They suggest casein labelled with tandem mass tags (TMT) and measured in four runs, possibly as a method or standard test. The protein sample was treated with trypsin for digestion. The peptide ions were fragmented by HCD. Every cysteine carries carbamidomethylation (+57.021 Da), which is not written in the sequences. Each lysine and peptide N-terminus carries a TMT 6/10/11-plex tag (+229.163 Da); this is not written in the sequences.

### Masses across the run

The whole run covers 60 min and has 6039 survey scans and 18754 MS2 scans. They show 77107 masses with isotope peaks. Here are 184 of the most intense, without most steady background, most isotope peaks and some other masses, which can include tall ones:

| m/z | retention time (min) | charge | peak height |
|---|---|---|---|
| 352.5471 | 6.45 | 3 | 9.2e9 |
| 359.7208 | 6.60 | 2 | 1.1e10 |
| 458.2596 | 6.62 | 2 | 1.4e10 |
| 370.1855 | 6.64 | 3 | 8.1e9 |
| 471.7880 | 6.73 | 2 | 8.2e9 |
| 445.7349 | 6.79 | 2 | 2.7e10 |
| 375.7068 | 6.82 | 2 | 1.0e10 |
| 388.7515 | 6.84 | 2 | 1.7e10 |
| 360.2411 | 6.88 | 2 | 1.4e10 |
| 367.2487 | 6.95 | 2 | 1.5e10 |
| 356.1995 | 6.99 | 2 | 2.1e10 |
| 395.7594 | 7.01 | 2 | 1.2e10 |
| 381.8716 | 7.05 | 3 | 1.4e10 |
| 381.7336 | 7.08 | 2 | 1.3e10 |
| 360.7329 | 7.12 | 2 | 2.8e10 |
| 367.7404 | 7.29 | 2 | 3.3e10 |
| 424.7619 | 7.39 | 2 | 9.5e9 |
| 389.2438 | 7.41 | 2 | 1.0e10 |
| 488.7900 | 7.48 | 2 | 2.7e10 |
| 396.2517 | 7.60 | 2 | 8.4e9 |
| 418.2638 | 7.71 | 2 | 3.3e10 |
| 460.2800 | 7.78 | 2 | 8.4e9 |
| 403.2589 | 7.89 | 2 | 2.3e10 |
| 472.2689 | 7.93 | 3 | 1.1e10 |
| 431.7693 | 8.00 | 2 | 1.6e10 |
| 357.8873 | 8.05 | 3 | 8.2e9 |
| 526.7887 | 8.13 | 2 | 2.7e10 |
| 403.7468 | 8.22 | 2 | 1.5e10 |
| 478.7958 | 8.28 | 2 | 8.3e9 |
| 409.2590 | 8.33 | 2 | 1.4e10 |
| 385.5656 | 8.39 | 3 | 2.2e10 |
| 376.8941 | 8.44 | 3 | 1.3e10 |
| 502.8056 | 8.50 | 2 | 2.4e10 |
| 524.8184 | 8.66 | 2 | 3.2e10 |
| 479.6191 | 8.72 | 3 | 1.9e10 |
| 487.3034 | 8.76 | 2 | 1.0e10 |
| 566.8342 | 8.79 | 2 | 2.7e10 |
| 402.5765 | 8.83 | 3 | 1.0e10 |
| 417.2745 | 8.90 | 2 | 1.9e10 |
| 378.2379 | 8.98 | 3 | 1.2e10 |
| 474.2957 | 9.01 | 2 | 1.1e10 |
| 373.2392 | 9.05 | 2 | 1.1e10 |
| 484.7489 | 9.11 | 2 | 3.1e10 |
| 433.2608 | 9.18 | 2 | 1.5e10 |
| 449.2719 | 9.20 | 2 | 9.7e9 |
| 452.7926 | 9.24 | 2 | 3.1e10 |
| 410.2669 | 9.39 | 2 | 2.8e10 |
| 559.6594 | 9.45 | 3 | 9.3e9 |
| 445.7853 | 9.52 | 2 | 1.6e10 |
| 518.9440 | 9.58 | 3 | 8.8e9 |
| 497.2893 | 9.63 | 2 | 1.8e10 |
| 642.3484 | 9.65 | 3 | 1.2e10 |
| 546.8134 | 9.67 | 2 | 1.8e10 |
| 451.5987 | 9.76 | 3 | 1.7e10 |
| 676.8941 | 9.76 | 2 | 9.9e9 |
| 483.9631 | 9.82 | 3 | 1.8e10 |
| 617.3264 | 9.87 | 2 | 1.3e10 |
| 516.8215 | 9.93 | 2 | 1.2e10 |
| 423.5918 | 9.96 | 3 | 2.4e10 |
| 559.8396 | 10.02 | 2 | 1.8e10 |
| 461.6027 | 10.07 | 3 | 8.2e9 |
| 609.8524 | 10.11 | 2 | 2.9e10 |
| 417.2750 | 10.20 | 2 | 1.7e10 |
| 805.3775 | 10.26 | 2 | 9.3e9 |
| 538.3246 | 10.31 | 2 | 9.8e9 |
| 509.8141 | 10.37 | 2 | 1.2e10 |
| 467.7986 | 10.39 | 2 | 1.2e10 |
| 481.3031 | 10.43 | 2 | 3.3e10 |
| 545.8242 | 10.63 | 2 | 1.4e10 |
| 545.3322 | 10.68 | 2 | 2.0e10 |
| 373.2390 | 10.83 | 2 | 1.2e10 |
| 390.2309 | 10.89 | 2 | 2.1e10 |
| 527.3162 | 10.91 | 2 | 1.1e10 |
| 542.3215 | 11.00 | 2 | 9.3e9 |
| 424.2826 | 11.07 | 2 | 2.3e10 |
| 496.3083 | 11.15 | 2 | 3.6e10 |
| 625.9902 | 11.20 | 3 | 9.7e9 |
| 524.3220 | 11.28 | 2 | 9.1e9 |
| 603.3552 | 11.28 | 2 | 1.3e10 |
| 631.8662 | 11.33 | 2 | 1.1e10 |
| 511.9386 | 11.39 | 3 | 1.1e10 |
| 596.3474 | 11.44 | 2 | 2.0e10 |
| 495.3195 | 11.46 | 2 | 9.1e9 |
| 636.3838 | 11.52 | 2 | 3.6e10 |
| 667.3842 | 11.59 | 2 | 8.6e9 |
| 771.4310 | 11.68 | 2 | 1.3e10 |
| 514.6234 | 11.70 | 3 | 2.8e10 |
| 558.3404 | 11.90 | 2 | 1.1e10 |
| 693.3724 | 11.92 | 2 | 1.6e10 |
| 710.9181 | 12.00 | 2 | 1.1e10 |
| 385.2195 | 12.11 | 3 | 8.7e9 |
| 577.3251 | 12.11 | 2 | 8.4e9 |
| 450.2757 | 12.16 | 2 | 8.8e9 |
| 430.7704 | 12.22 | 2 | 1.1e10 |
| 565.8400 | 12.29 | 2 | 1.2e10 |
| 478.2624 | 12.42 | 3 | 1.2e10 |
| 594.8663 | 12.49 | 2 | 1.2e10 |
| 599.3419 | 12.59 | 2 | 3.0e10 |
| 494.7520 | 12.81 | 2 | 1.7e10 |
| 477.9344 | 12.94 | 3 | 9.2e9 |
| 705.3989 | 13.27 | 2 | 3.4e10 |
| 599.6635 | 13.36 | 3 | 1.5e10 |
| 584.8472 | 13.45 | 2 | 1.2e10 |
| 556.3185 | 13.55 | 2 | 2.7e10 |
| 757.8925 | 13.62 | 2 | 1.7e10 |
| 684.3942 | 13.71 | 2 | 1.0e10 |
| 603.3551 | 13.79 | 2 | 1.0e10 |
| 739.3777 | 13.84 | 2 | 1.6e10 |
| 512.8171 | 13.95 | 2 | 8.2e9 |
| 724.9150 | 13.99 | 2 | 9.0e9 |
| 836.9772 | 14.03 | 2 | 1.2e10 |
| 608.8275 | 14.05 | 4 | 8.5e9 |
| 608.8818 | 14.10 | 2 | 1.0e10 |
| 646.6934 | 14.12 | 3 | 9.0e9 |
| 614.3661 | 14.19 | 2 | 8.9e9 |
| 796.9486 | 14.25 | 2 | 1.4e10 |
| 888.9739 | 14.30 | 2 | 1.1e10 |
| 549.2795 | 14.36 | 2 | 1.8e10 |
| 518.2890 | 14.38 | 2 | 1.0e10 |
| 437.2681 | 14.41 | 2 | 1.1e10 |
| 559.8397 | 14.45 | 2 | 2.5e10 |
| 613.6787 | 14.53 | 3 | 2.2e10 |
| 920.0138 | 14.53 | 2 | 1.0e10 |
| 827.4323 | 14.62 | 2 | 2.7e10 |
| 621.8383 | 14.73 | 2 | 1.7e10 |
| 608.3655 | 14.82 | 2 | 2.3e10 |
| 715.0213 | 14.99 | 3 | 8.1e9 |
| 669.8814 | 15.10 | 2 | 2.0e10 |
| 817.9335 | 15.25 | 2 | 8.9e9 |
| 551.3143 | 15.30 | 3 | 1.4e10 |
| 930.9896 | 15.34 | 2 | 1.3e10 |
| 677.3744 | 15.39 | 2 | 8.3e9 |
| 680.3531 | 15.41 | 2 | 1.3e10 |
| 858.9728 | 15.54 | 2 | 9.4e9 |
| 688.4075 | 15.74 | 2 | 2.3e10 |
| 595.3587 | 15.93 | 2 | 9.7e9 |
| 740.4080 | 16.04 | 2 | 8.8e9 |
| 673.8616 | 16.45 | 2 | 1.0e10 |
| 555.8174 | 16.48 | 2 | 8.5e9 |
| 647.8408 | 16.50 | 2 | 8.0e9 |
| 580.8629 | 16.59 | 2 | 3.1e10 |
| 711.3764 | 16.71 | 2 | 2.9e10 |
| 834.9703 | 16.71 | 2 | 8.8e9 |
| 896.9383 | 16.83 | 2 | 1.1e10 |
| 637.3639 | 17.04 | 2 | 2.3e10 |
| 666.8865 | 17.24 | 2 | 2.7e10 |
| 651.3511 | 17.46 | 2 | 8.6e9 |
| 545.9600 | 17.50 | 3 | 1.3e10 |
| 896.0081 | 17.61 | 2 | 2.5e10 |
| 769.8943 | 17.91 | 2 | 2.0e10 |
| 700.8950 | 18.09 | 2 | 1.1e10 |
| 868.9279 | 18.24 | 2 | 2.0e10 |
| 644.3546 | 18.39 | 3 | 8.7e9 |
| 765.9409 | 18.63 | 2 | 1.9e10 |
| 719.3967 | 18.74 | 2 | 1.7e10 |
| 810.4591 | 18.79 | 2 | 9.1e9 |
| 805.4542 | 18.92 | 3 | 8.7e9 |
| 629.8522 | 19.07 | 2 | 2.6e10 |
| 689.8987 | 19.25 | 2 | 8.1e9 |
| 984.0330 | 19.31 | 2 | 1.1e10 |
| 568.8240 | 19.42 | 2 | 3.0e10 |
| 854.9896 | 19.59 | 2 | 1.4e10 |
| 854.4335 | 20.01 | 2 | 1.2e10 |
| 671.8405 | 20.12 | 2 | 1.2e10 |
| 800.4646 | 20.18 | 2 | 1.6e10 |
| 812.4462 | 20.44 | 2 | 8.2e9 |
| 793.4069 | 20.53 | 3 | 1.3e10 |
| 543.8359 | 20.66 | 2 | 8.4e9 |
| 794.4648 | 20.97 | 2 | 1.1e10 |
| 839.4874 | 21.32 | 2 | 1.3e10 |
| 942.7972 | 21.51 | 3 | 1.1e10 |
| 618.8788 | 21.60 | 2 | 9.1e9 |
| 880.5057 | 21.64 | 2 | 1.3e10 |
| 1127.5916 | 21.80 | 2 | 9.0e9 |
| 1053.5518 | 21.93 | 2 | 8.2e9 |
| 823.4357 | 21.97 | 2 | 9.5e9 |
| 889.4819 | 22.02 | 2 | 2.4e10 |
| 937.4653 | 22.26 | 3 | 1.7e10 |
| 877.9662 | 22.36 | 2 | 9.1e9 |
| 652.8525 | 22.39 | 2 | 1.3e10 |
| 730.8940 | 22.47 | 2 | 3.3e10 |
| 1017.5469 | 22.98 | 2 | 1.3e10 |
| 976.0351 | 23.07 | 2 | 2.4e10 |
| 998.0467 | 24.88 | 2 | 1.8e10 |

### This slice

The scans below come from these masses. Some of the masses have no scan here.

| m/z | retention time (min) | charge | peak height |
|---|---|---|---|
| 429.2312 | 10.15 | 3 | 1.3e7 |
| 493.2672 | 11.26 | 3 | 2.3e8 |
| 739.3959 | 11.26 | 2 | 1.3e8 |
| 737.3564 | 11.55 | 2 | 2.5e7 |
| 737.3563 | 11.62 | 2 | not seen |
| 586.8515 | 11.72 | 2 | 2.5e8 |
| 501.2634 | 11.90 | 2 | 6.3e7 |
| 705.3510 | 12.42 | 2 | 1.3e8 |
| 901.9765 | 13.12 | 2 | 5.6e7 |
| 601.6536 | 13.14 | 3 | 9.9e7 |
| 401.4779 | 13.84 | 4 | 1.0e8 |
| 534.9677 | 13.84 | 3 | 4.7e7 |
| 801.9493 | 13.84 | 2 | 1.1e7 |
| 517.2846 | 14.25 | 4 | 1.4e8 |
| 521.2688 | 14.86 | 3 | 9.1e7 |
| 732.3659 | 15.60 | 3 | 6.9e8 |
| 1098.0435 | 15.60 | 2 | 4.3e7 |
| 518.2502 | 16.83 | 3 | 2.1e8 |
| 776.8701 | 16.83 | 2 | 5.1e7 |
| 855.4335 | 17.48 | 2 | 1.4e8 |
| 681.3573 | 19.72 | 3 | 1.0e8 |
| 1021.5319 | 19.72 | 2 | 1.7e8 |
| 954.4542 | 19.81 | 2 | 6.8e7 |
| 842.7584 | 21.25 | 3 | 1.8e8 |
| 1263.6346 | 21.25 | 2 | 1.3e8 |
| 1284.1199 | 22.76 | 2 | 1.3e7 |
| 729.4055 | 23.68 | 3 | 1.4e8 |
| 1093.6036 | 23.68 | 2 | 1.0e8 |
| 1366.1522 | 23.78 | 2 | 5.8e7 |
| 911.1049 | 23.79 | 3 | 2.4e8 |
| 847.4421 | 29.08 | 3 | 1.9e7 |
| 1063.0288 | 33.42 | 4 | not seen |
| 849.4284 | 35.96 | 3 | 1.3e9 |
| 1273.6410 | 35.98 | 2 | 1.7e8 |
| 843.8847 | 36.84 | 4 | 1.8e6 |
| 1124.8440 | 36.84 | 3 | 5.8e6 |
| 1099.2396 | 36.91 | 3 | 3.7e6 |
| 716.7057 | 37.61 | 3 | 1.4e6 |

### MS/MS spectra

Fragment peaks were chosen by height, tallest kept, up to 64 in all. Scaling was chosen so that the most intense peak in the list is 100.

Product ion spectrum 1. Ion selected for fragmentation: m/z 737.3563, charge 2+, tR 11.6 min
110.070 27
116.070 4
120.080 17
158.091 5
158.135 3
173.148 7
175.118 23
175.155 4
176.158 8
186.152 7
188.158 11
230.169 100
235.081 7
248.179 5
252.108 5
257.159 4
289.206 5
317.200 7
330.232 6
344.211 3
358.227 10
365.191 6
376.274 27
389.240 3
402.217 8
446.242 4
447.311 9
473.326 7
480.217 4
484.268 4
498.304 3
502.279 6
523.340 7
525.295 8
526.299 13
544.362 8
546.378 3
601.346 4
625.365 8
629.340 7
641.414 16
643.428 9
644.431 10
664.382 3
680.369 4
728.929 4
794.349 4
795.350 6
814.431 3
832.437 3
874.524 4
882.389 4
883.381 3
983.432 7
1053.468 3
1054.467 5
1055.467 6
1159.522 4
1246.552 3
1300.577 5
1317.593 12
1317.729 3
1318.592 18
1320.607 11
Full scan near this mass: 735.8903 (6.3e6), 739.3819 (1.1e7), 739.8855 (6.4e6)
Candidates, best first:
* SCTSESTAFVR (0.90)
Peak assignments: whole tag 230.169 | y(1) 175.118 | imm. F 120.080 | b(1) 317.200 | a(1) 289.206 | y(1)-NH3 158.091 | b(5) 794.349 | y(6) 680.369 | y(2)-NH3 257.159 | b(8) 1053.468

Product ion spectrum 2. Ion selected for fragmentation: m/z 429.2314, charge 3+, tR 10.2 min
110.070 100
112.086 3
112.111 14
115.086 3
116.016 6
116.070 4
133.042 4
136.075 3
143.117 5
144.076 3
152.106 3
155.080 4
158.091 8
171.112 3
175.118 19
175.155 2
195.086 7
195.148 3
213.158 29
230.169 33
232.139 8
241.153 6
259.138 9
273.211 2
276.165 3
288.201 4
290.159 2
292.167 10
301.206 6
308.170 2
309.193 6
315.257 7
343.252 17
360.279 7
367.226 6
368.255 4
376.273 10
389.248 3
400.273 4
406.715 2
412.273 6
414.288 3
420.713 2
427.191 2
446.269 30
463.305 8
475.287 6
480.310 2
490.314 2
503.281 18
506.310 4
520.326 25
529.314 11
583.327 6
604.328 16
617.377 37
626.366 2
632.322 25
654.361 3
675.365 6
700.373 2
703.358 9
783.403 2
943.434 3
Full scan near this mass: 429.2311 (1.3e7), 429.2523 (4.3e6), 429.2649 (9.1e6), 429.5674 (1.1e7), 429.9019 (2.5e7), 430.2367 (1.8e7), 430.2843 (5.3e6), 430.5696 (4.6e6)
Candidates, best first:
* LCEAHGITR (0.99)
Peak assignments: imm. H 110.070 | whole tag 230.169 | y(4) 446.269 | b(3) 632.322 | y(1) 175.118 | b(2) 503.281 | b(1) 343.252 | a(3) 604.328 | y(5)^2+ 292.167 | b(4) 703.358 | y(2)-NH3 259.138 | y(1)-NH3 158.091 | HG internal 195.086 | a(1) 315.257 | y(5) 583.327 | a(2) 475.287 | a(4) 675.365 | GI-CO internal 143.117 | imm. C(cam) 133.042 | imm. R-NH3 112.086 | y(2) 276.165 | y(6) 654.361 | y(8) 943.434 | y(3) 389.248 | GI internal 171.112 | HGI internal 308.170 | y(7) 783.403 | b(5)^2+ 420.713

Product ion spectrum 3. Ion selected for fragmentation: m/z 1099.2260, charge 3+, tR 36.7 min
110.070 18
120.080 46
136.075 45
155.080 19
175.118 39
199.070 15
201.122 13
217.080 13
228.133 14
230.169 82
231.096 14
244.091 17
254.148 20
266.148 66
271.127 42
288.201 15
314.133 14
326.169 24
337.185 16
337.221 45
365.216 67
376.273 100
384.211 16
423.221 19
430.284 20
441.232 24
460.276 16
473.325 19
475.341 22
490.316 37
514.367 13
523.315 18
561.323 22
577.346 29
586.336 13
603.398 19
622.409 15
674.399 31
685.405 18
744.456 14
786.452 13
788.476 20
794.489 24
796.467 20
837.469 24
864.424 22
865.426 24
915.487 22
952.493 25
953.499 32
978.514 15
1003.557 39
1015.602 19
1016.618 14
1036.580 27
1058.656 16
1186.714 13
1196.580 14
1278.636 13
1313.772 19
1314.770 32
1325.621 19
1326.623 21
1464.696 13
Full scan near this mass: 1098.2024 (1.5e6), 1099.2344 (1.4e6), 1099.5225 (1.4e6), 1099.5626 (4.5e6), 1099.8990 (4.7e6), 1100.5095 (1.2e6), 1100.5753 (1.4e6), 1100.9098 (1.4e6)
Candidates, best first:
* MVTLYDNEEVGSESAQGAQSLLTELILR (0.90)
Peak assignments: whole tag 230.169 | imm. Y 136.075 | y(1) 175.118 | b(6) 952.493 | b(5) 837.469 | b(3) 561.323 | y(12) 1313.772 | b(2) 460.276 | y(2) 288.201 | y(6) 744.456 | y(4) 514.367

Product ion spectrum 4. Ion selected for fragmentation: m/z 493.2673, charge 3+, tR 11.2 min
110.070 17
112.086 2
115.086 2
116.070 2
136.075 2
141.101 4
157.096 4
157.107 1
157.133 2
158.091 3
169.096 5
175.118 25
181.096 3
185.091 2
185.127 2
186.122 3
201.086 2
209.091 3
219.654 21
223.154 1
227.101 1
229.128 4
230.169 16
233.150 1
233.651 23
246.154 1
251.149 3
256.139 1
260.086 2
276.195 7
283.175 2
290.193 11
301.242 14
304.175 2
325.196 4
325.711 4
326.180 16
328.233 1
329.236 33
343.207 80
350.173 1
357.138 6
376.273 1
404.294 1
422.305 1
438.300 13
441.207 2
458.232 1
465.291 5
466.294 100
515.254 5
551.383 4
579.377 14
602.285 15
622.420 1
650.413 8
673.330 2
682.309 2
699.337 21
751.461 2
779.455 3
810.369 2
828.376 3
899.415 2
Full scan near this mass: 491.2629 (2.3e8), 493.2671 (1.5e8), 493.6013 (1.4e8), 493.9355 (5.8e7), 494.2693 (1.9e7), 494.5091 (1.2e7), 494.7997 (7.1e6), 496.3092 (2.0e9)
Candidates, best first:
* VHLAEPSGDPAR (0.99)
Peak assignments: b(2) 466.294 | y(3) 343.207 | b(1) 329.236 | y(1) 175.118 | b(2)^2+ 233.651 | y(7) 699.337 | imm. H 110.070 | y(3)-NH3 326.180 | whole tag 230.169 | y(6) 602.285 | a(1) 301.242 | b(3) 579.377 | a(2) 438.300 | b(3)^2+ 290.193 | b(4) 650.413 | PSGD internal 357.138 | PA internal 169.096 | y(5) 515.254 | b(4)^2+ 325.711 | PS-CO internal 157.096 | y(3)-H2O 325.196 | PA-CO internal 141.101 | a(3) 551.383 | y(2)-NH3 229.128 | y(1)-NH3 158.091 | b(5) 779.455 | EP-H2O internal 209.091 | HL internal 251.149 | y(8) 828.376 | y(7)-NH3 682.309 | PS internal 185.091 | LA internal 185.127 | AE internal 201.086 | LA-CO internal 157.133 | y(9) 899.415 | a(5) 751.461 | imm. R-NH3 112.086 | y(4)-NH3 441.207 | y(8)-H2O 810.369 | SGD internal 260.086 | y(2) 246.154 | EP internal 227.101 | y(7)^2+ 350.173 | HL-CO internal 223.154 | y(4) 458.232 | y(1)-H2O 157.107 | a(4) 622.420

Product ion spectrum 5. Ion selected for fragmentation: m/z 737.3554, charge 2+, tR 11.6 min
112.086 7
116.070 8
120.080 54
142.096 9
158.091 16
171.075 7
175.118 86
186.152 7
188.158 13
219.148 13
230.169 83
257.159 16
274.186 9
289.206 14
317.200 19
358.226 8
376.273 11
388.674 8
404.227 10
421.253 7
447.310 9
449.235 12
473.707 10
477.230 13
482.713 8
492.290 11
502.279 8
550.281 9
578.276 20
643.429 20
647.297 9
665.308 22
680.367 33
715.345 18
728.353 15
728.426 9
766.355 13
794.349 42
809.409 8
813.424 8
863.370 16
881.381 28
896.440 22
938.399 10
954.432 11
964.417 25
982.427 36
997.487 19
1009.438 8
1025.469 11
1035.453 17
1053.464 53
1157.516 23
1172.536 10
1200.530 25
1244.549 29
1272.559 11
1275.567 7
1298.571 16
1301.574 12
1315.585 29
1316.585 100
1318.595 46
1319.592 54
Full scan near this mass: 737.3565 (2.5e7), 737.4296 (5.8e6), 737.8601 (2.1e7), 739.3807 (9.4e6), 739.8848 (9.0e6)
The same precursor as scan 1 and at about the same time. Shared peaks include that scan's b(1), b(5), b(8), y(1) and y(6).
Candidates, best first:
* SCTSESTAFVR (0.99)
Peak assignments: y(1) 175.118 | whole tag 230.169 | imm. F 120.080 | b(8) 1053.464 | b(5) 794.349 | b(7) 982.427 | y(6) 680.367 | b(6) 881.381 | b(9) 1200.530 | b(7)-H2O 964.417 | y(10) 1157.516 | b(4) 665.308 | y(8) 896.440 | b(3) 578.276 | b(1) 317.200 | y(9) 997.487 | b(8)-H2O 1035.453 | y(2)-NH3 257.159 | b(6)-H2O 863.370 | y(1)-NH3 158.091 | prec-H2O^2+ 728.353 | a(1) 289.206 | b(2) 477.230 | a(5) 766.355 | a(2) 449.235 | a(8) 1025.469 | y(4) 492.290 | a(7) 954.432 | a(9) 1172.536 | y(3)-NH3 404.227 | y(2) 274.186 | b(4)-H2O 647.297 | a(3) 550.281 | y(7) 809.409 | y(3) 421.253 | imm. R-NH3 112.086

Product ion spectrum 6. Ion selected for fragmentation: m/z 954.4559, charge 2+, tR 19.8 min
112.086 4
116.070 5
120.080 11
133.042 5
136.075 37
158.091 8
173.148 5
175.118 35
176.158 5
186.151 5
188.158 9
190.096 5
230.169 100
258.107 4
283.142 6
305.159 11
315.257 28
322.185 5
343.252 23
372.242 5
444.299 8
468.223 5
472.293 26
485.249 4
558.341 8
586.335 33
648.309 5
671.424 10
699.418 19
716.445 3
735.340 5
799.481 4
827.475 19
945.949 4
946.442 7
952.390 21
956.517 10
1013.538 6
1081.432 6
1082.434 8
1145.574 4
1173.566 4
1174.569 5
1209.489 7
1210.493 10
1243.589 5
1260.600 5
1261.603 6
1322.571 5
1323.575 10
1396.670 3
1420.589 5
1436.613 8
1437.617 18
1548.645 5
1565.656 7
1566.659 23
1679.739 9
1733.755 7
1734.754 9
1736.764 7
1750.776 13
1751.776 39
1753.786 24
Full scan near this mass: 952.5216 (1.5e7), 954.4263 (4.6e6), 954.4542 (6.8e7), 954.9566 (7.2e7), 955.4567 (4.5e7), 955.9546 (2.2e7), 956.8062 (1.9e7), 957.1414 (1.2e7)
Candidates, best first:
* IENLQEGCSYYFR (0.99)
Peak assignments: whole tag 230.169 | imm. Y 136.075 | y(1) 175.118 | b(3) 586.335 | a(1) 315.257 | b(2) 472.293 | b(1) 343.252 | y(7) 952.390 | b(5) 827.475 | b(4) 699.418 | imm. F 120.080 | y(2)-NH3 305.159 | a(4) 671.424 | b(6) 956.517 | y(9) isotope 1210.493 | y(1)-NH3 158.091 | a(2) 444.299 | a(3) 558.341 | y(11) 1436.613 | y(9) 1209.489 | y(12) 1565.656 | b(7) 1013.538 | y(8) 1081.432 | b(9) isotope 1261.603 | y(2) 322.185 | y(3)-NH3 468.223 | b(8) isotope 1174.569 | y(5) 735.340 | b(9) 1260.600 | imm. C(cam) 133.042 | y(4) 648.309 | y(10) 1322.571 | y(3) 485.249 | prec-NH3^2+ 945.949 | a(5) 799.481 | QE internal 258.107 | imm. R-NH3 112.086 | a(8) 1145.574 | b(8) 1173.566

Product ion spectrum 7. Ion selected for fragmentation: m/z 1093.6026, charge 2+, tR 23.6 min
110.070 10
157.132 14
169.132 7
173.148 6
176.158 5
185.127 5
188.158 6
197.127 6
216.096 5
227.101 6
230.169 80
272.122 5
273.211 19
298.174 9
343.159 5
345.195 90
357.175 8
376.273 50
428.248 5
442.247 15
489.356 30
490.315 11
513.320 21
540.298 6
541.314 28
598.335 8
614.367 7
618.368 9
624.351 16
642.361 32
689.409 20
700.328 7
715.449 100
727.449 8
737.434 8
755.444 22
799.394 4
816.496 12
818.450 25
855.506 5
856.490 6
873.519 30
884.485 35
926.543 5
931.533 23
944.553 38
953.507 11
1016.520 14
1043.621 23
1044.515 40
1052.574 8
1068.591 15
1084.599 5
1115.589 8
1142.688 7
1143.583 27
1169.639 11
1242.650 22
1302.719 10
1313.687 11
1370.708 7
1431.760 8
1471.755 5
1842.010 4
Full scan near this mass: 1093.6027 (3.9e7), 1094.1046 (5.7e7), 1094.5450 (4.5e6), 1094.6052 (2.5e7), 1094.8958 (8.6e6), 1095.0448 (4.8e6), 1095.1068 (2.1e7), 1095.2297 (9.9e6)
Candidates, best first:
* DPVTLECVVAGTPELK (0.99)
Peak assignments: y(4) 715.449 | b(1) 345.195 | whole tag 230.169 | y(1) 376.273 | b(7) 1044.515 | y(7) 944.553 | b(6) 884.485 | b(4) 642.361 | y(6) 873.519 | y(2) 489.356 | b(3) 541.314 | b(8) 1143.583 | y(8) 1043.621 | b(9) 1242.650 | b(5) 755.444 | a(3) 513.320 | b(4)-H2O 624.351 | b(2) 442.247 | a(7) 1016.520 | y(5) 816.496 | b(10) 1313.687 | y(10) 1302.719 | PVT internal 298.174 | y(11) 1431.760 | a(8) 1115.589 | a(5) 727.449 | b(5)-H2O 737.434 | a(4) 614.367 | b(11) 1370.708 | PV-CO internal 169.132 | y(9) 1142.688 | PVTLEC internal 700.328 | PVTLE internal 540.298 | y(6)-NH3 856.490 | PV internal 197.127 | PE internal 227.101 | y(6)-H2O 855.506 | b(12) 1471.755 | prec-H2O^2+ 1084.599 | y(7)-H2O 926.543 | y(15) 1842.010

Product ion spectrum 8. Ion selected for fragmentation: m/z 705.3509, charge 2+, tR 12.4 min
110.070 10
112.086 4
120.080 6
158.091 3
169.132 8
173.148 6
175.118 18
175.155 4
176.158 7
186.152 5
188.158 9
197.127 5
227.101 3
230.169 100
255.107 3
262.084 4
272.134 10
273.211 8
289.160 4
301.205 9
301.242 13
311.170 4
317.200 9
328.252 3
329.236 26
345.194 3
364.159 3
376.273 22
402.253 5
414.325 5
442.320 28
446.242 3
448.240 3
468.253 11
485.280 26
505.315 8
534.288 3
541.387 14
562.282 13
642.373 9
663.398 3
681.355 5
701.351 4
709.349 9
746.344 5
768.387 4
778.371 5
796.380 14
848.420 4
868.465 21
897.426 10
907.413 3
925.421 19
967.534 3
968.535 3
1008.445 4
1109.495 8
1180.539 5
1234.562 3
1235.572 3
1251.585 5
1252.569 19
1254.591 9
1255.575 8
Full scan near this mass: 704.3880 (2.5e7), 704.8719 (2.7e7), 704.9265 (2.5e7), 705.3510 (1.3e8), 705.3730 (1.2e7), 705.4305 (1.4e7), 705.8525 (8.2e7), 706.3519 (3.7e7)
Candidates, best first:
* ATCFSEPVNR (0.99)
Peak assignments: whole tag 230.169 | y(4) 485.280 | b(6) 925.421 | y(1) 175.118 | b(5) 796.380 | b(3) 562.282 | y(4)-NH3 468.253 | y(2)-NH3 272.134 | a(6) 897.426 | b(4) 709.349 | b(1) 301.205 | a(1) 273.211 | y(9) 1109.495 | imm. F 120.080 | b(5)-H2O 778.371 | a(4) 681.355 | b(2) 402.253 | imm. R-NH3 112.086 | y(6) 701.351 | y(8) 1008.445 | y(7) 848.420 | PVN internal 311.170 | y(2) 289.160 | a(5) 768.387 | a(3) 534.288 | y(1)-NH3 158.091 | b(9) 1235.572 | b(6)-H2O 907.413

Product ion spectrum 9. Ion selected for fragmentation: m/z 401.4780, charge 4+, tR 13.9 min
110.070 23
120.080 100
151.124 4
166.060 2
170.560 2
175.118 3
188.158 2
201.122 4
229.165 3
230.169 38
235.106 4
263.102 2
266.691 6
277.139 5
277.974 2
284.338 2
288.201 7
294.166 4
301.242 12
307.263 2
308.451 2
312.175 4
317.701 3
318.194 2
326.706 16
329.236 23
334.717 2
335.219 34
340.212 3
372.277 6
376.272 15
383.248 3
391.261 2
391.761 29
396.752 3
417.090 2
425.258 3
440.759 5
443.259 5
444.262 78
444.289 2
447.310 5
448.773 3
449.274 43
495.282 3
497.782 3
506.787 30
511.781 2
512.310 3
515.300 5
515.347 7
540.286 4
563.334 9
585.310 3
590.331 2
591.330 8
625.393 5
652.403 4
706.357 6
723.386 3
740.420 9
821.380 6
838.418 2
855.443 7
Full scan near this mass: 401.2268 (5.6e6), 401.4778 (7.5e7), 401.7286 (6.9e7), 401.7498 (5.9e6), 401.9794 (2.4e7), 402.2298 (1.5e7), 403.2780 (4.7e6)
Candidates, best first:
* VDFDDIHRK (0.99)
Peak assignments: imm. F 120.080 | b(2) 444.262 | y(5)^2+ 449.274 | whole tag 230.169 | y(3)^2+ 335.219 | y(6)^2+ 506.787 | y(4)^2+ 391.761 | b(1) 329.236 | imm. H 110.070 | y(3)-NH3^2+ 326.706 | y(1) 376.272 | a(1) 301.242 | a(3) 563.334 | b(3) 591.330 | y(2)-NH3 515.347 | b(4) 706.357 | y(2)^2+ 266.691 | b(5) 821.380 | y(5)-NH3^2+ 440.759 | y(3)-NH3 652.403 | DF-CO internal 235.106 | HR internal 294.166 | y(4)-NH3^2+ 383.248 | y(6)-H2O^2+ 497.782 | DF internal 263.102

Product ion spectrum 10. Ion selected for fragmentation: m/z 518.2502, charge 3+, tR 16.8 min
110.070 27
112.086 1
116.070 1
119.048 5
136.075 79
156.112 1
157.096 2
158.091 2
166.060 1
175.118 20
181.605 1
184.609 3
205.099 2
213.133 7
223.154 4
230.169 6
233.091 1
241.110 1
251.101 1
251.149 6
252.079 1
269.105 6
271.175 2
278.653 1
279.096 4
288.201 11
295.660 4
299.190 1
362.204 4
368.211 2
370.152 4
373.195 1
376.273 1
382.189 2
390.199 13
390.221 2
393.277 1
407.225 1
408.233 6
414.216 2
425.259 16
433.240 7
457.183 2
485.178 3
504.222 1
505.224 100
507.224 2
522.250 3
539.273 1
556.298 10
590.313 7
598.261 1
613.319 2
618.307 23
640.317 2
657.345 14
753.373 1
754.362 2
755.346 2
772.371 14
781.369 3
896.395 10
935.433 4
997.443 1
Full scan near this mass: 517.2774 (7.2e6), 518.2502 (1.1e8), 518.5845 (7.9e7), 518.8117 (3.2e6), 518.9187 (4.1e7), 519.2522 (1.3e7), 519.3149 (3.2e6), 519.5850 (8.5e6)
Candidates, best first:
* CDIYDTMHLR (0.99)
Peak assignments: b(2) 505.224 | imm. Y 136.075 | imm. H 110.070 | b(3) 618.307 | y(1) 175.118 | y(3) 425.259 | y(5) 657.345 | y(6) 772.371 | b(1) 390.199 | y(2) 288.201 | y(4) 556.298 | b(5) 896.395 | a(3) 590.313 | y(3)^2+ 213.133 | y(3)-NH3 408.233 | whole tag 230.169 | MH internal 269.105 | HL internal 251.149 | a(1) 362.204 | HL-CO internal 223.154 | y(7) 935.433 | TMH internal 370.152 | YD internal 279.096 | b(4) 781.369 | DTMH internal 485.178 | y(6)-NH3 755.346 | y(2)-NH3 271.175 | y(6)-H2O 754.362 | y(1)-NH3 158.091 | MHL internal 382.189 | y(5)-NH3 640.317 | y(4)-NH3 539.273 | MH-CO internal 241.110 | y(4)^2+ 278.653 | b(6) 997.443 | YD-CO internal 251.101 | imm. R-NH3 112.086 | a(4) 753.373

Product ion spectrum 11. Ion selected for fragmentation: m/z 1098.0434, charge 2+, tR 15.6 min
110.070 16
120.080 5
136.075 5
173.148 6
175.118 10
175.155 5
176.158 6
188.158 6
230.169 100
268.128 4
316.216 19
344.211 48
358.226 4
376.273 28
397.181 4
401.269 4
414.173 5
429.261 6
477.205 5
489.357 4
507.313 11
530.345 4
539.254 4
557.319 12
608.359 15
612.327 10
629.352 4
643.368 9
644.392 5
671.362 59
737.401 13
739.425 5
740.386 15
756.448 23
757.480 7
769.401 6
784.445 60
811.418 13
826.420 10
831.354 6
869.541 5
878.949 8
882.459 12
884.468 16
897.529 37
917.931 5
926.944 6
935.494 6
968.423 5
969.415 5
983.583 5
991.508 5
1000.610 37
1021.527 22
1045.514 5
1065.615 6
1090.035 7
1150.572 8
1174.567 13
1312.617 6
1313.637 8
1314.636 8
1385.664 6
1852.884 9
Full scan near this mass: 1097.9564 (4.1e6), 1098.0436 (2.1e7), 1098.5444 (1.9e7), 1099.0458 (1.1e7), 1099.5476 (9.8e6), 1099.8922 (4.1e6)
Candidates, best first:
* NPGNQAAYEHFETMK (0.99)
Peak assignments: whole tag 230.169 | b(1) 344.211 | y(1) 376.273 | y(6) 1021.527 | a(1) 316.216 | y(5) 884.468 | imm. H 110.070 | y(3) 608.359 | b(5) 740.386 | b(6) 811.418 | y(4) 737.401 | b(9) 1174.567 | b(7) 882.459 | y(2) 507.313 | b(4) 612.327 | y(8) isotope 1314.636 | y(8) 1313.637 | y(7) 1150.572 | y(14)-NH3^2+ 917.931 | b(8) 1045.514 | EHF internal 414.173 | imm. Y 136.075 | imm. F 120.080 | PGNQ internal 397.181 | PGNQAA internal 539.254

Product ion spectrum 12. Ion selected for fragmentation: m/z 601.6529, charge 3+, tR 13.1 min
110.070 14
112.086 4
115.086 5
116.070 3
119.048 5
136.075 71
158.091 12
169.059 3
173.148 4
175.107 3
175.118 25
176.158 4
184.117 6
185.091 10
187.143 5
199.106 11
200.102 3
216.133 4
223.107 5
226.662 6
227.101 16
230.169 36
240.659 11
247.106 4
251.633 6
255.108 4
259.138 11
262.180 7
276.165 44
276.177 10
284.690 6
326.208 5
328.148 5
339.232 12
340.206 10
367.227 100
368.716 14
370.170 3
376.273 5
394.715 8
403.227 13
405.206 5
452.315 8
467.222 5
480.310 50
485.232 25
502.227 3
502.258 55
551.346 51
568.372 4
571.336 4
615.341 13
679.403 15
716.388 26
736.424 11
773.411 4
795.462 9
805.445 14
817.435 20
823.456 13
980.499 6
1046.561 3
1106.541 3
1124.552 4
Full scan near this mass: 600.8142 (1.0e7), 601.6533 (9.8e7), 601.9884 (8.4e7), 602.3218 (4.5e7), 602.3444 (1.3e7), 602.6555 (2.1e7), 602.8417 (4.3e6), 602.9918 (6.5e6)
Candidates, best first:
* HLAQGSYTTLPETR (0.99)
Peak assignments: b(1) 367.227 | imm. Y 136.075 | y(4) 502.258 | b(3) 551.346 | b(2) 480.310 | y(2) 276.165 | whole tag 230.169 | y(6) 716.388 | y(4)-NH3 485.232 | y(1) 175.118 | y(7) 817.435 | PE internal 227.101 | b(4) 679.403 | imm. H 110.070 | b(6)-H2O 805.445 | b(5)^2+ 368.716 | y(5) 615.341 | b(6)-H2O^2+ 403.227 | b(6) 823.456 | a(1) 339.232 | y(1)-NH3 158.091 | y(2)-NH3 259.138 | b(5) 736.424 | PE-CO internal 199.106 | b(2)^2+ 240.659 | b(3)^2+ 276.177 | b(4)^2+ 340.206 | a(6) 795.462 | a(2) 452.315 | y(4)^2+ 251.633 | b(1)^2+ 184.117 | y(8) 980.499 | PET internal 328.148 | y(3) 405.206 | y(10) 1124.552 | imm. R-NH3 112.086 | y(10)-H2O 1106.541 | AQ internal 200.102

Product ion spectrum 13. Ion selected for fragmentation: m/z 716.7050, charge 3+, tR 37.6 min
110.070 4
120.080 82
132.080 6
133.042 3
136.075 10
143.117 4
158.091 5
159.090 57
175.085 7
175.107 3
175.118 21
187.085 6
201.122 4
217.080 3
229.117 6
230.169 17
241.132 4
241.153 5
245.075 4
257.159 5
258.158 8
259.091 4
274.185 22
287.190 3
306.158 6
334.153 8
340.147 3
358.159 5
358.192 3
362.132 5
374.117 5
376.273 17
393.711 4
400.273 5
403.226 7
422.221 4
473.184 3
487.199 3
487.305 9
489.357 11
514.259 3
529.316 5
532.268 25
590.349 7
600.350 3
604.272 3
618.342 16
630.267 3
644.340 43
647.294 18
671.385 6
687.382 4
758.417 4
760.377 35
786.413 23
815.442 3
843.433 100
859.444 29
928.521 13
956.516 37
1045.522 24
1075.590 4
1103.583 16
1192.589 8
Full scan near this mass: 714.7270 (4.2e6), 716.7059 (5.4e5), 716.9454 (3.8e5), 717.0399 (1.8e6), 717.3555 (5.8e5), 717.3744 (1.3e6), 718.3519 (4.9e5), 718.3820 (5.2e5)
Candidates, best first:
* GIEDAAGLFWVLDEEVR (0.99)
Peak assignments: b(7) 843.433 | imm. F 120.080 | imm. W 159.090 | b(4) 644.340 | b(8) 956.516 | y(6) 760.377 | y(7) 859.444 | y(4) 532.268 | y(8) 1045.522 | b(6) 786.413 | y(2) 274.185 | y(1) 175.118 | y(5) 647.294 | whole tag 230.169 | b(9) 1103.583 | a(8) 928.521 | y(9) 1192.589 | FW internal 334.153 | y(3) 403.226 | LD internal 229.117 | FW-CO internal 306.158 | b(3) 529.316 | DEE internal 374.117 | y(1)-NH3 158.091 | y(2)-NH3 257.159 | IED internal 358.159 | b(2) 400.273 | a(6) 758.417 | ED internal 245.075 | LD-CO internal 201.122 | a(9) 1075.590 | EE internal 259.091 | ED-CO internal 217.080 | LDEE internal 487.199 | b(1) 287.190 | a(7) 815.442 | IED-H2O internal 340.147 | y(4)-H2O 514.259 | y(5)-NH3 630.267 | DEEV internal 473.184

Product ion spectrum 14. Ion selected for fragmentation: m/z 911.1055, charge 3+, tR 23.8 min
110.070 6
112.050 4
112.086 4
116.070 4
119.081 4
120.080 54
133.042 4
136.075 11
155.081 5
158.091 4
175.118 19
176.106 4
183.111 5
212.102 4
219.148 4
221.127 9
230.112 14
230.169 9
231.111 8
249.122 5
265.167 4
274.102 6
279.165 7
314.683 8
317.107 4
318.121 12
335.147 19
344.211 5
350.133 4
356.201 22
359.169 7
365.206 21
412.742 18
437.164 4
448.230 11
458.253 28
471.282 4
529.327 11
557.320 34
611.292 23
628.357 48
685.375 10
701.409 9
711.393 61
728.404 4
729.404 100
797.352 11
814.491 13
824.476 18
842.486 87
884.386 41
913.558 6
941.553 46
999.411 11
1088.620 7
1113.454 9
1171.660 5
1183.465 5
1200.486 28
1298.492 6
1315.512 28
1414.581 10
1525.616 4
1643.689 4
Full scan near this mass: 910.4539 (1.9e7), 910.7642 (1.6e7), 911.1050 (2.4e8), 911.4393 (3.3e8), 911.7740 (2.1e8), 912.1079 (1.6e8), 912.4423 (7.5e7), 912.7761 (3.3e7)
Candidates, best first:
* NNVATLVFTQVDSNDSGEYICR (0.99)
Peak assignments: b(5) 729.404 | b(6) 842.486 | b(5)-H2O 711.393 | imm. F 120.080 | b(4) 628.357 | b(7) 941.553 | y(7) 884.386 | b(3) 557.320 | y(10) 1200.486 | b(2) 458.253 | y(11) 1315.512 | y(4) 611.292 | y(2) 335.147 | y(1) 175.118 | b(6)-H2O 824.476 | TQ internal 230.112 | a(6) 814.491 | y(2)-NH3 318.121 | a(3) 529.327 | y(3) 448.230 | y(6) 797.352 | y(8) 999.411 | imm. Y 136.075 | y(12) 1414.581 | y(9) 1113.454 | whole tag 230.169 | a(5) 701.409 | FT-CO internal 221.127 | FT-H2O internal 231.111 | b(8) 1088.620 | SGE internal 274.102 | a(7) 913.558 | y(11)-NH3 1298.492 | FT internal 249.122 | y(10)-NH3 1183.465 | b(9)-H2O 1171.660 | b(1) 344.211 | SGEY internal 437.164 | DSN internal 317.107 | imm. R-NH3 112.086 | imm. C(cam) 133.042 | GEY internal 350.133 | y(13)-NH3 1525.616 | y(14) 1643.689 | TQ-H2O internal 212.102 | y(1)-NH3 158.091

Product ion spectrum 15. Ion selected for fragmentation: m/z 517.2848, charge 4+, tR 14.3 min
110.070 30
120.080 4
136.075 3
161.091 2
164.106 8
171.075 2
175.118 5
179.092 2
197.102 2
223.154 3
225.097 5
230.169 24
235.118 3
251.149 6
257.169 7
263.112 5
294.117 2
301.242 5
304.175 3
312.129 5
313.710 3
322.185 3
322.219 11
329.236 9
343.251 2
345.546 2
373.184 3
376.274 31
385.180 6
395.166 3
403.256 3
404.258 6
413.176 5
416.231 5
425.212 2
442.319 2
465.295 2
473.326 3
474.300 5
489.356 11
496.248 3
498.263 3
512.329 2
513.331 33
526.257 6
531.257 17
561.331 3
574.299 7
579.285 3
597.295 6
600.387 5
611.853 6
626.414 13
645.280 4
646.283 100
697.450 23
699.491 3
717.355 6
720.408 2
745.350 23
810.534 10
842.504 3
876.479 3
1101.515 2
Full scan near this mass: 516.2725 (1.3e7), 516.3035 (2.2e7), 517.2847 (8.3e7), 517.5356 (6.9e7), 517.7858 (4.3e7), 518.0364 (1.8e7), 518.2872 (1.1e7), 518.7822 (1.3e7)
Candidates, best first:
* GEDDVVTSSHLAIHK (0.99)
Peak assignments: b(4) 646.283 | y(2) 513.331 | y(1) 376.274 | imm. H 110.070 | whole tag 230.169 | b(5) 745.350 | y(4) 697.450 | b(3) 531.257 | y(3) 626.414 | y(5) 810.534 | y(2)^2+ 257.169 | y(9)^2+ 611.853 | a(5) 717.355 | HL internal 251.149 | TSSH internal 413.176 | SH internal 225.097 | SSH internal 312.129 | b(2) 416.231 | y(6)^2+ 474.300 | HL-CO internal 223.154 | HLA internal 322.185 | y(8)^2+ 561.331 | y(3)^2+ 313.710 | SH-CO internal 197.102 | b(9)-H2O 1101.515 | SSH-H2O internal 294.117 | y(7)^3+ 345.546 | SSHL internal 425.212

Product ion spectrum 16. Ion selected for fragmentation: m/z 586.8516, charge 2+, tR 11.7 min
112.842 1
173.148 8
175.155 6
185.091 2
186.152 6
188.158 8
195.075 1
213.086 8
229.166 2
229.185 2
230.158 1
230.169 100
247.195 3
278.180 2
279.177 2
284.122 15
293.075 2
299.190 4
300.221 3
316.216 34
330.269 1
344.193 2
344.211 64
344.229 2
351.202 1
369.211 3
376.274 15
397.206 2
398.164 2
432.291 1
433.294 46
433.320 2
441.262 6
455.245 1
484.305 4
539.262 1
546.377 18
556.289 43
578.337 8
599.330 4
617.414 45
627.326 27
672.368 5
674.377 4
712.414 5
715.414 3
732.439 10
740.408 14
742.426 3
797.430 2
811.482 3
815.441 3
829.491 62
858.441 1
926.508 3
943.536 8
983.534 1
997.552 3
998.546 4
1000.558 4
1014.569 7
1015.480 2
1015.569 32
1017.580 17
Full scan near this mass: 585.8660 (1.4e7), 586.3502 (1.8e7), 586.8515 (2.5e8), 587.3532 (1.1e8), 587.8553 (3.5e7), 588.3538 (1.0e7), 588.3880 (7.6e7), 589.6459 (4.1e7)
Candidates, best first:
* NPDAIGK (0.99)
Peak assignments: whole tag 230.169 | b(1) 344.211 | y(6) 829.491 | y(2) 433.294 | y(4) 617.414 | b(3) 556.289 | a(1) 316.216 | b(4) 627.326 | y(3) 546.377 | y(1) 376.274 | PDA internal 284.122 | b(5) 740.408 | y(5) 732.439 | PD internal 213.086 | prec-NH3^2+ 578.337 | b(2) 441.262 | a(5) 712.414 | a(4) 599.330 | y(6)-H2O 811.482 | y(5)-NH3 715.414 | PD-CO internal 185.091 | PDAI internal 397.206 | b(6) 797.430 | b(3)-NH3 539.262

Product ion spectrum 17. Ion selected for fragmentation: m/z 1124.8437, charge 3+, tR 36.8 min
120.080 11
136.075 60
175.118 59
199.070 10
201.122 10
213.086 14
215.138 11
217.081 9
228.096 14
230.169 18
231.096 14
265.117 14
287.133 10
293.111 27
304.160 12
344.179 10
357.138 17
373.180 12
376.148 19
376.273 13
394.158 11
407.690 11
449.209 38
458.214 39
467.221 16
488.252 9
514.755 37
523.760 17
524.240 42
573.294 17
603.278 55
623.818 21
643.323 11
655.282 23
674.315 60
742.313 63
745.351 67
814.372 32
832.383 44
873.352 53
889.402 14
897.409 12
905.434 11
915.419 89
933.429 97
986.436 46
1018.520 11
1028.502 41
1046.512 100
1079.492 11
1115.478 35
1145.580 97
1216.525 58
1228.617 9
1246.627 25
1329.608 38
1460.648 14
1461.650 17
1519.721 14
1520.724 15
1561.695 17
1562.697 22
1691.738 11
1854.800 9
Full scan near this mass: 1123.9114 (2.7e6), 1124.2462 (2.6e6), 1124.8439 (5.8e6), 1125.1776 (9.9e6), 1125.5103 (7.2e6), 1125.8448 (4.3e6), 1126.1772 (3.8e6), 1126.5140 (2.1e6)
Candidates, best first:
* EEDAASTLVTGSEYETMLTEIMSMGYER (0.99)
Peak assignments: b(8) 1046.512 | b(9) 1145.580 | b(7) 933.429 | b(7)-H2O 915.419 | b(5) 745.351 | y(6) 742.313 | imm. Y 136.075 | b(4) 674.315 | y(1) 175.118 | y(10) 1216.525 | b(3) 603.278 | y(7) 873.352 | y(8) 986.436 | b(6) 832.383 | y(4) 524.240 | b(8)-H2O 1028.502 | y(3)-H2O 449.209 | y(11) 1329.608 | y(9) 1115.478 | b(6)-H2O 814.372 | EY internal 293.111 | b(10) 1246.627 | y(5) 655.282 | y(13) isotope 1562.697 | YET-H2O internal 376.148 | whole tag 230.169 | y(12) isotope 1461.650 | y(13) 1561.695 | y(3) 467.221 | b(13) isotope 1520.724 | ET-H2O internal 213.086 | ET internal 231.096 | y(12) 1460.648 | b(13) 1519.721 | EY-CO internal 265.117 | y(2) 304.160 | a(7) 905.434 | YET internal 394.158 | a(8) 1018.520 | TL internal 215.138 | VT internal 201.122 | SE-H2O internal 199.070 | y(2)-NH3 287.133 | LTE internal 344.179 | b(10)-H2O 1228.617 | SE internal 217.081 | b(2) 488.252

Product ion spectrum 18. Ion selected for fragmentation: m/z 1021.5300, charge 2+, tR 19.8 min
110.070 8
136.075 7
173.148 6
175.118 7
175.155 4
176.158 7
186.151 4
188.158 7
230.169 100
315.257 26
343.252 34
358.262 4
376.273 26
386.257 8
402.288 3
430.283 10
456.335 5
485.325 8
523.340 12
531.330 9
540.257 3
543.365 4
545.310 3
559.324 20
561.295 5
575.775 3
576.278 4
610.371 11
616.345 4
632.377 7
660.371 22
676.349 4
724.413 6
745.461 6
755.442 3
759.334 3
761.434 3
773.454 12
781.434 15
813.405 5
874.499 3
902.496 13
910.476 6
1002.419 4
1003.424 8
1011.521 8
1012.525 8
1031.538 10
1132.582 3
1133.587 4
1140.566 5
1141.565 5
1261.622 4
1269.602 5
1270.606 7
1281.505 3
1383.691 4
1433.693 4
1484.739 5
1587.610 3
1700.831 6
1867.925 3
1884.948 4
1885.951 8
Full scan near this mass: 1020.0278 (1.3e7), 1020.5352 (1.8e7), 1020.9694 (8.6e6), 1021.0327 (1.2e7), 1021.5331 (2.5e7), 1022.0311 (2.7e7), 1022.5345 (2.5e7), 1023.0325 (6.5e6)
Candidates, best first:
* LSETIEETEGNSFK (0.99)
Peak assignments: whole tag 230.169 | b(1) 343.252 | y(1) 376.273 | a(1) 315.257 | b(4) 660.371 | b(3) 559.324 | y(5) 781.434 | b(6) 902.496 | b(5) 773.454 | y(2) 523.340 | y(3) 610.371 | b(7) 1031.538 | b(2) 430.283 | a(3) 531.330 | prec-H2O^2+ 1012.525 | y(7) 1011.521 | y(9) isotope 1270.606 | a(4) 632.377 | y(6) 910.476 | a(5) 745.461 | y(4) 724.413 | y(8) isotope 1141.565 | y(9) 1269.602 | y(8) 1140.566 | b(9) 1261.622 | b(8) isotope 1133.587 | y(1)-H2O 358.262 | b(8) 1132.582 | a(6) 874.499 | a(2) 402.288 | b(5)-H2O 755.442

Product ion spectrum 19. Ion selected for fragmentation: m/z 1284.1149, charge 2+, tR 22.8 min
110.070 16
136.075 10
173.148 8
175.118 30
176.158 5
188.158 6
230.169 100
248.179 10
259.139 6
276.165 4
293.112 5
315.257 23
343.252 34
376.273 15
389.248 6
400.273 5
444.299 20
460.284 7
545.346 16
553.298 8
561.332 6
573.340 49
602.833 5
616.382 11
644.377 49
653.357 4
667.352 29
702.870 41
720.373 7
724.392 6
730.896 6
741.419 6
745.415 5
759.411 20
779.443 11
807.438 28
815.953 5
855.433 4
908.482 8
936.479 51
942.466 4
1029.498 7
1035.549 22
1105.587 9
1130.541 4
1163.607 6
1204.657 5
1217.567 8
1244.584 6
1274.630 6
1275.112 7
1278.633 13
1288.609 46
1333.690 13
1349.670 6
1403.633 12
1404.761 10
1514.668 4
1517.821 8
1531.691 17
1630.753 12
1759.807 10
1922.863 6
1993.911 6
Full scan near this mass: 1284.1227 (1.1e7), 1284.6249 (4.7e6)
Candidates, best first:
* LTEAYEVQDASTSSMYTALTR selected as M+1 (0.90)
Peak assignments: whole tag 230.169 | b(6) 936.479 | b(3) 573.340 | b(4) 644.377 | y(12) 1288.609 | b(1) 343.252 | y(1) 175.118 | b(5) 807.438 | a(1) 315.257 | b(7) 1035.549 | b(2) 444.299 | y(14) 1531.691 | a(3) 545.346 | b(9) 1278.633 | y(13) 1403.633 | y(15) 1630.753 | a(4) 616.382 | a(5) 779.443 | imm. Y 136.075 | y(16) 1759.807 | a(6) 908.482 | y(11) 1217.567 | prec-NH3^2+ 1275.112 | y(9) 1029.498 | y(4) 460.284 | y(5) 561.332 | b(10) 1349.670 | y(2)-NH3 259.139 | b(8) 1163.607 | y(3) 389.248 | y(6) 724.392 | y(18) 1993.911 | y(17) 1922.863 | YE internal 293.112 | y(14)-NH3 1514.668 | y(2) 276.165 | y(10) 1130.541 | y(7) 855.433 | y(8) 942.466

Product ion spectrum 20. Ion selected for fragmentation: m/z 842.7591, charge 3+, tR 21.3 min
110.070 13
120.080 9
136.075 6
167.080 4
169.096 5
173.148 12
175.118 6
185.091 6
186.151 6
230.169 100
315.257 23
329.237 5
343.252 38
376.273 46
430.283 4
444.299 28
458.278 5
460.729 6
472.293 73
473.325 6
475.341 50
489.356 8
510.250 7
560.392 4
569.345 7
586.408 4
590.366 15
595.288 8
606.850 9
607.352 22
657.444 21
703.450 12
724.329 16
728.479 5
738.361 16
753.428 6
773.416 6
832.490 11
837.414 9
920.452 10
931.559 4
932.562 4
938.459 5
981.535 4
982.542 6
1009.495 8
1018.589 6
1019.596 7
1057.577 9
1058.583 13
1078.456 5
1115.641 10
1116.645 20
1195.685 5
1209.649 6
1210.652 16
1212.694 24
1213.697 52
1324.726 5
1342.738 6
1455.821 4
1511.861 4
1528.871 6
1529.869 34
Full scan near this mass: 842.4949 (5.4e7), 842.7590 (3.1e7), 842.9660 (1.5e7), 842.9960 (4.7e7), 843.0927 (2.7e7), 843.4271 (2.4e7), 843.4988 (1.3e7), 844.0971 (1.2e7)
Candidates, best first:
* SYDEITAMTGDGVNDAPALK (0.99)
Peak assignments: whole tag 230.169 | y(1) 376.273 | y(4) 657.444 | b(4) 724.329 | y(10)-H2O 1210.652 | b(6)-H2O 920.452 | b(5) 837.414 | y(2) 489.356 | b(7) 1009.495 | b(3) 595.288 | imm. Y 136.075 | y(5) 728.479 | b(6) 938.459 | y(3) 560.392

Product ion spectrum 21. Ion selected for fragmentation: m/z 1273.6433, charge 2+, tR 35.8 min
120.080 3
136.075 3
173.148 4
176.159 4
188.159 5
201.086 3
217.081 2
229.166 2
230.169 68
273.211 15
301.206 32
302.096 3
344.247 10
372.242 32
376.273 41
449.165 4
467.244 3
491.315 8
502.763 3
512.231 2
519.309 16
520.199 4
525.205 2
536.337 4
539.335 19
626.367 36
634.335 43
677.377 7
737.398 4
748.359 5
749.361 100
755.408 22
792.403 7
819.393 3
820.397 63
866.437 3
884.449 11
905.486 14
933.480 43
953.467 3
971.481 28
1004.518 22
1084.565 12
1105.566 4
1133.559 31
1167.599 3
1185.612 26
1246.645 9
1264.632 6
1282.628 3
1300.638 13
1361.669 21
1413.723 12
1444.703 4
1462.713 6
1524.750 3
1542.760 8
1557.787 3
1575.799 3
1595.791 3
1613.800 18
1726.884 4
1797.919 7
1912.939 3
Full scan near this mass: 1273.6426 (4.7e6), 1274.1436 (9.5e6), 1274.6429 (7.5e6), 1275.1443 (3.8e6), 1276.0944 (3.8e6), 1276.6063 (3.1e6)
Candidates, best first:
* AAFDDAIAELDTLSEESYK (0.99)
Peak assignments: b(5) 749.361 | whole tag 230.169 | b(6) 820.397 | b(4) 634.335 | b(7) 933.480 | y(1) 376.273 | y(3) 626.367 | b(1) 301.206 | b(2) 372.242 | b(9) 1133.559 | y(6) 971.481 | y(8) 1185.612 | b(8) 1004.518 | y(4) 755.408 | b(11) 1361.669 | y(2) 539.335 | y(12) 1613.800 | b(3) 519.309 | a(1) 273.211 | a(7) 905.486 | y(9) 1300.638 | y(10) 1413.723 | y(7) 1084.565 | y(5) 884.449 | a(2) 344.247 | b(10) 1246.645 | a(3) 491.315 | y(11) 1542.760 | a(6) 792.403 | y(14) 1797.919 | prec-H2O^2+ 1264.632 | b(12) 1462.713 | a(9) 1105.566 | y(13) 1726.884 | y(4)-H2O 737.398 | b(12)-H2O 1444.703 | AFDD internal 449.165 | imm. Y 136.075 | y(9)-H2O 1282.628 | y(6)-H2O 953.467 | imm. F 120.080 | y(11)-H2O 1524.750 | y(8)-H2O 1167.599 | b(13) 1575.799 | y(15) 1912.939 | AE internal 201.086 | y(5)-H2O 866.437 | b(13)-H2O 1557.787 | y(12)-H2O 1595.791 | DDA internal 302.096 | DT internal 217.081

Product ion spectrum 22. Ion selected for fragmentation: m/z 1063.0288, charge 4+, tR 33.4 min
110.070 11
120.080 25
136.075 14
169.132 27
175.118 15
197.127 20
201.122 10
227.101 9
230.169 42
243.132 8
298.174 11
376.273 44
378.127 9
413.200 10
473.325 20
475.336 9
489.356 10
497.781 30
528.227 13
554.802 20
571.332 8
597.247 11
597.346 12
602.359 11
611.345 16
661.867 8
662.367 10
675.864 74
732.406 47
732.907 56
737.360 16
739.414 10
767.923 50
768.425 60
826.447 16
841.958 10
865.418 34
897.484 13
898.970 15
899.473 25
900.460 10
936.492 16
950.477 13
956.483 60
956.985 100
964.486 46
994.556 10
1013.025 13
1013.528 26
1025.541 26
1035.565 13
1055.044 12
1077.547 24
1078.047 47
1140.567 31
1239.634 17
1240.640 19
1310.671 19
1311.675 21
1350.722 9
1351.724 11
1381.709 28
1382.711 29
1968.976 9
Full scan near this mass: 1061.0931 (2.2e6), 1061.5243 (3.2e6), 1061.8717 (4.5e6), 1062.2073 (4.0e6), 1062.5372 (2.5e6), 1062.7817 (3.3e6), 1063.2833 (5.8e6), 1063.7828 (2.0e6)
Candidates, best first:
* YKEDNIELAFDDLEPVTDDSVAAVDQASHQSLVR selected as M+1 (0.80)
Peak assignments: b(12)^2+ isotope 956.985 | b(7)^2+ 675.864 | b(9)^2+ isotope 768.425 | b(12)^2+ 956.483 | b(8)^2+ isotope 732.907 | b(9)^2+ 767.923 | b(14)^2+ isotope 1078.047 | b(8)^2+ 732.406 | whole tag 230.169 | y(10) 1140.567 | b(4)^2+ 497.781 | y(13) isotope 1382.711 | y(13) 1381.709 | PV-CO internal 169.132 | y(9) 1025.541 | b(13)^2+ isotope 1013.528 | imm. F 120.080 | b(11)^2+ isotope 899.473 | b(14)^2+ 1077.547 | y(12) isotope 1311.675 | PV internal 197.127 | b(5)^2+ 554.802 | y(11) isotope 1240.640 | y(12) 1310.671 | y(11) 1239.634 | b(6)^2+ 611.345 | y(7) 826.447 | b(11)^2+ 898.970 | y(1) 175.118 | imm. Y 136.075 | b(13)^2+ 1013.025 | y(8) 897.484 | PVTDD internal 528.227 | b(7) isotope 1351.724 | y(5) 602.359 | imm. H 110.070 | PVT internal 298.174 | PVTD internal 413.200 | y(6) 739.414 | b(4) 994.556 | VT internal 201.122 | b(7) 1350.722 | FDD internal 378.127 | EP internal 227.101 | IE internal 243.132

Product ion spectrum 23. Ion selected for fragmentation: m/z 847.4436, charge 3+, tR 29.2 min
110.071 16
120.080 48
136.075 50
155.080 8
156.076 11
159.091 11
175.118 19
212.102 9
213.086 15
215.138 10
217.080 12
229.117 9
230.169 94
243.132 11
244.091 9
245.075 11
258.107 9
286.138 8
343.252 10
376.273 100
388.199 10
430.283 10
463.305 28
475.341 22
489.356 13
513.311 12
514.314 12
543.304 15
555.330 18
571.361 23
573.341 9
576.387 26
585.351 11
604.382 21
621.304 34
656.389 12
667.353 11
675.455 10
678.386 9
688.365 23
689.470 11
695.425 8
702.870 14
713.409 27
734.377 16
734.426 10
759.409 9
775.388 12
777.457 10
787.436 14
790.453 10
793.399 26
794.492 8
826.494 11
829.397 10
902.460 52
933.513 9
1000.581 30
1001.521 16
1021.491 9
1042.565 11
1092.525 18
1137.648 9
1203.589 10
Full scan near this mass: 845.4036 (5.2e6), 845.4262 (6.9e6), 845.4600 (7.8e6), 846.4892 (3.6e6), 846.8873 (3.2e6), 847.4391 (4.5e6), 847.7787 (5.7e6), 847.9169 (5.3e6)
Candidates, best first:
* LTEDVDVSDEAGLDYLLSK (0.99)
Peak assignments: y(1) 376.273 | whole tag 230.169 | b(6) 902.460 | imm. Y 136.075 | y(2) 463.305 | y(3) 576.387 | b(4) 688.365 | b(3)-H2O 555.330 | b(7) 1001.521 | b(5) 787.436 | y(4) 689.470 | b(1) 343.252 | b(9) 1203.589 | EAG internal 258.107 | b(3) 573.341 | GLD internal 286.138

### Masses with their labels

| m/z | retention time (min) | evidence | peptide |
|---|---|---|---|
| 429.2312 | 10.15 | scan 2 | LCEAHGITR |
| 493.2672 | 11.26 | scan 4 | VHLAEPSGDPAR |
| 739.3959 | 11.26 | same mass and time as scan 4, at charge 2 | VHLAEPSGDPAR |
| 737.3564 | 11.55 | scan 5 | SCTSESTAFVR |
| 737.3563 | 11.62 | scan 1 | SCTSESTAFVR |
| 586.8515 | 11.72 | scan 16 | NPDAIGK |
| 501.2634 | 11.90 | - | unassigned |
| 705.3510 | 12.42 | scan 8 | ATCFSEPVNR |
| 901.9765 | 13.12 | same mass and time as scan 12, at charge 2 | HLAQGSYTTLPETR |
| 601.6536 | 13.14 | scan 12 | HLAQGSYTTLPETR |
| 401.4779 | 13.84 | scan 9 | VDFDDIHRK |
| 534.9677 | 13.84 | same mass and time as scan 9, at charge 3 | VDFDDIHRK |
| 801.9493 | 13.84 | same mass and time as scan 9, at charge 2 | VDFDDIHRK |
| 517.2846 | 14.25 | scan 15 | GEDDVVTSSHLAIHK |
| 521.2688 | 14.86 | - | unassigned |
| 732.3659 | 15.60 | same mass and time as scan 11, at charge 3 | NPGNQAAYEHFETMK |
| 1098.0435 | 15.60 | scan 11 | NPGNQAAYEHFETMK |
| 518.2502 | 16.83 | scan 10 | CDIYDTMHLR |
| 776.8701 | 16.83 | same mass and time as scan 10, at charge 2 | CDIYDTMHLR |
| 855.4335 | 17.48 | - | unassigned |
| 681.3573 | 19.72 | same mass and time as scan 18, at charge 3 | LSETIEETEGNSFK |
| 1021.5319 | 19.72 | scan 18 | LSETIEETEGNSFK |
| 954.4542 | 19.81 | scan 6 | IENLQEGCSYYFR |
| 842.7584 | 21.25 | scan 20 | SYDEITAMTGDGVNDAPALK |
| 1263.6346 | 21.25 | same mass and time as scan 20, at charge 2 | SYDEITAMTGDGVNDAPALK |
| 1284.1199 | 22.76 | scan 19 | LTEAYEVQDASTSSMYTALTR selected as M+1 |
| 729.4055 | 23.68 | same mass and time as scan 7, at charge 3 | DPVTLECVVAGTPELK |
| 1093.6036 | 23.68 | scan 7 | DPVTLECVVAGTPELK |
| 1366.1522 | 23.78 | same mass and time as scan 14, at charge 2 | NNVATLVFTQVDSNDSGEYICR |
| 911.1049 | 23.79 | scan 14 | NNVATLVFTQVDSNDSGEYICR |
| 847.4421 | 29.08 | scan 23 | LTEDVDVSDEAGLDYLLSK |
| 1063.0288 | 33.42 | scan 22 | YKEDNIELAFDDLEPVTDDSVAAVDQASHQSLVR selected as M+1 (uncertain) |
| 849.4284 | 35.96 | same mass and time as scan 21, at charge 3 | AAFDDAIAELDTLSEESYK |
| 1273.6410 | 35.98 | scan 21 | AAFDDAIAELDTLSEESYK |
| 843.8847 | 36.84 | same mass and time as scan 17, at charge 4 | EEDAASTLVTGSEYETMLTEIMSMGYER |
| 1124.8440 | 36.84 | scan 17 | EEDAASTLVTGSEYETMLTEIMSMGYER |
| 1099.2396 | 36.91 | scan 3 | MVTLYDNEEVGSESAQGAQSLLTELILR |
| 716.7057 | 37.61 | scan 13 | GIEDAAGLFWVLDEEVR |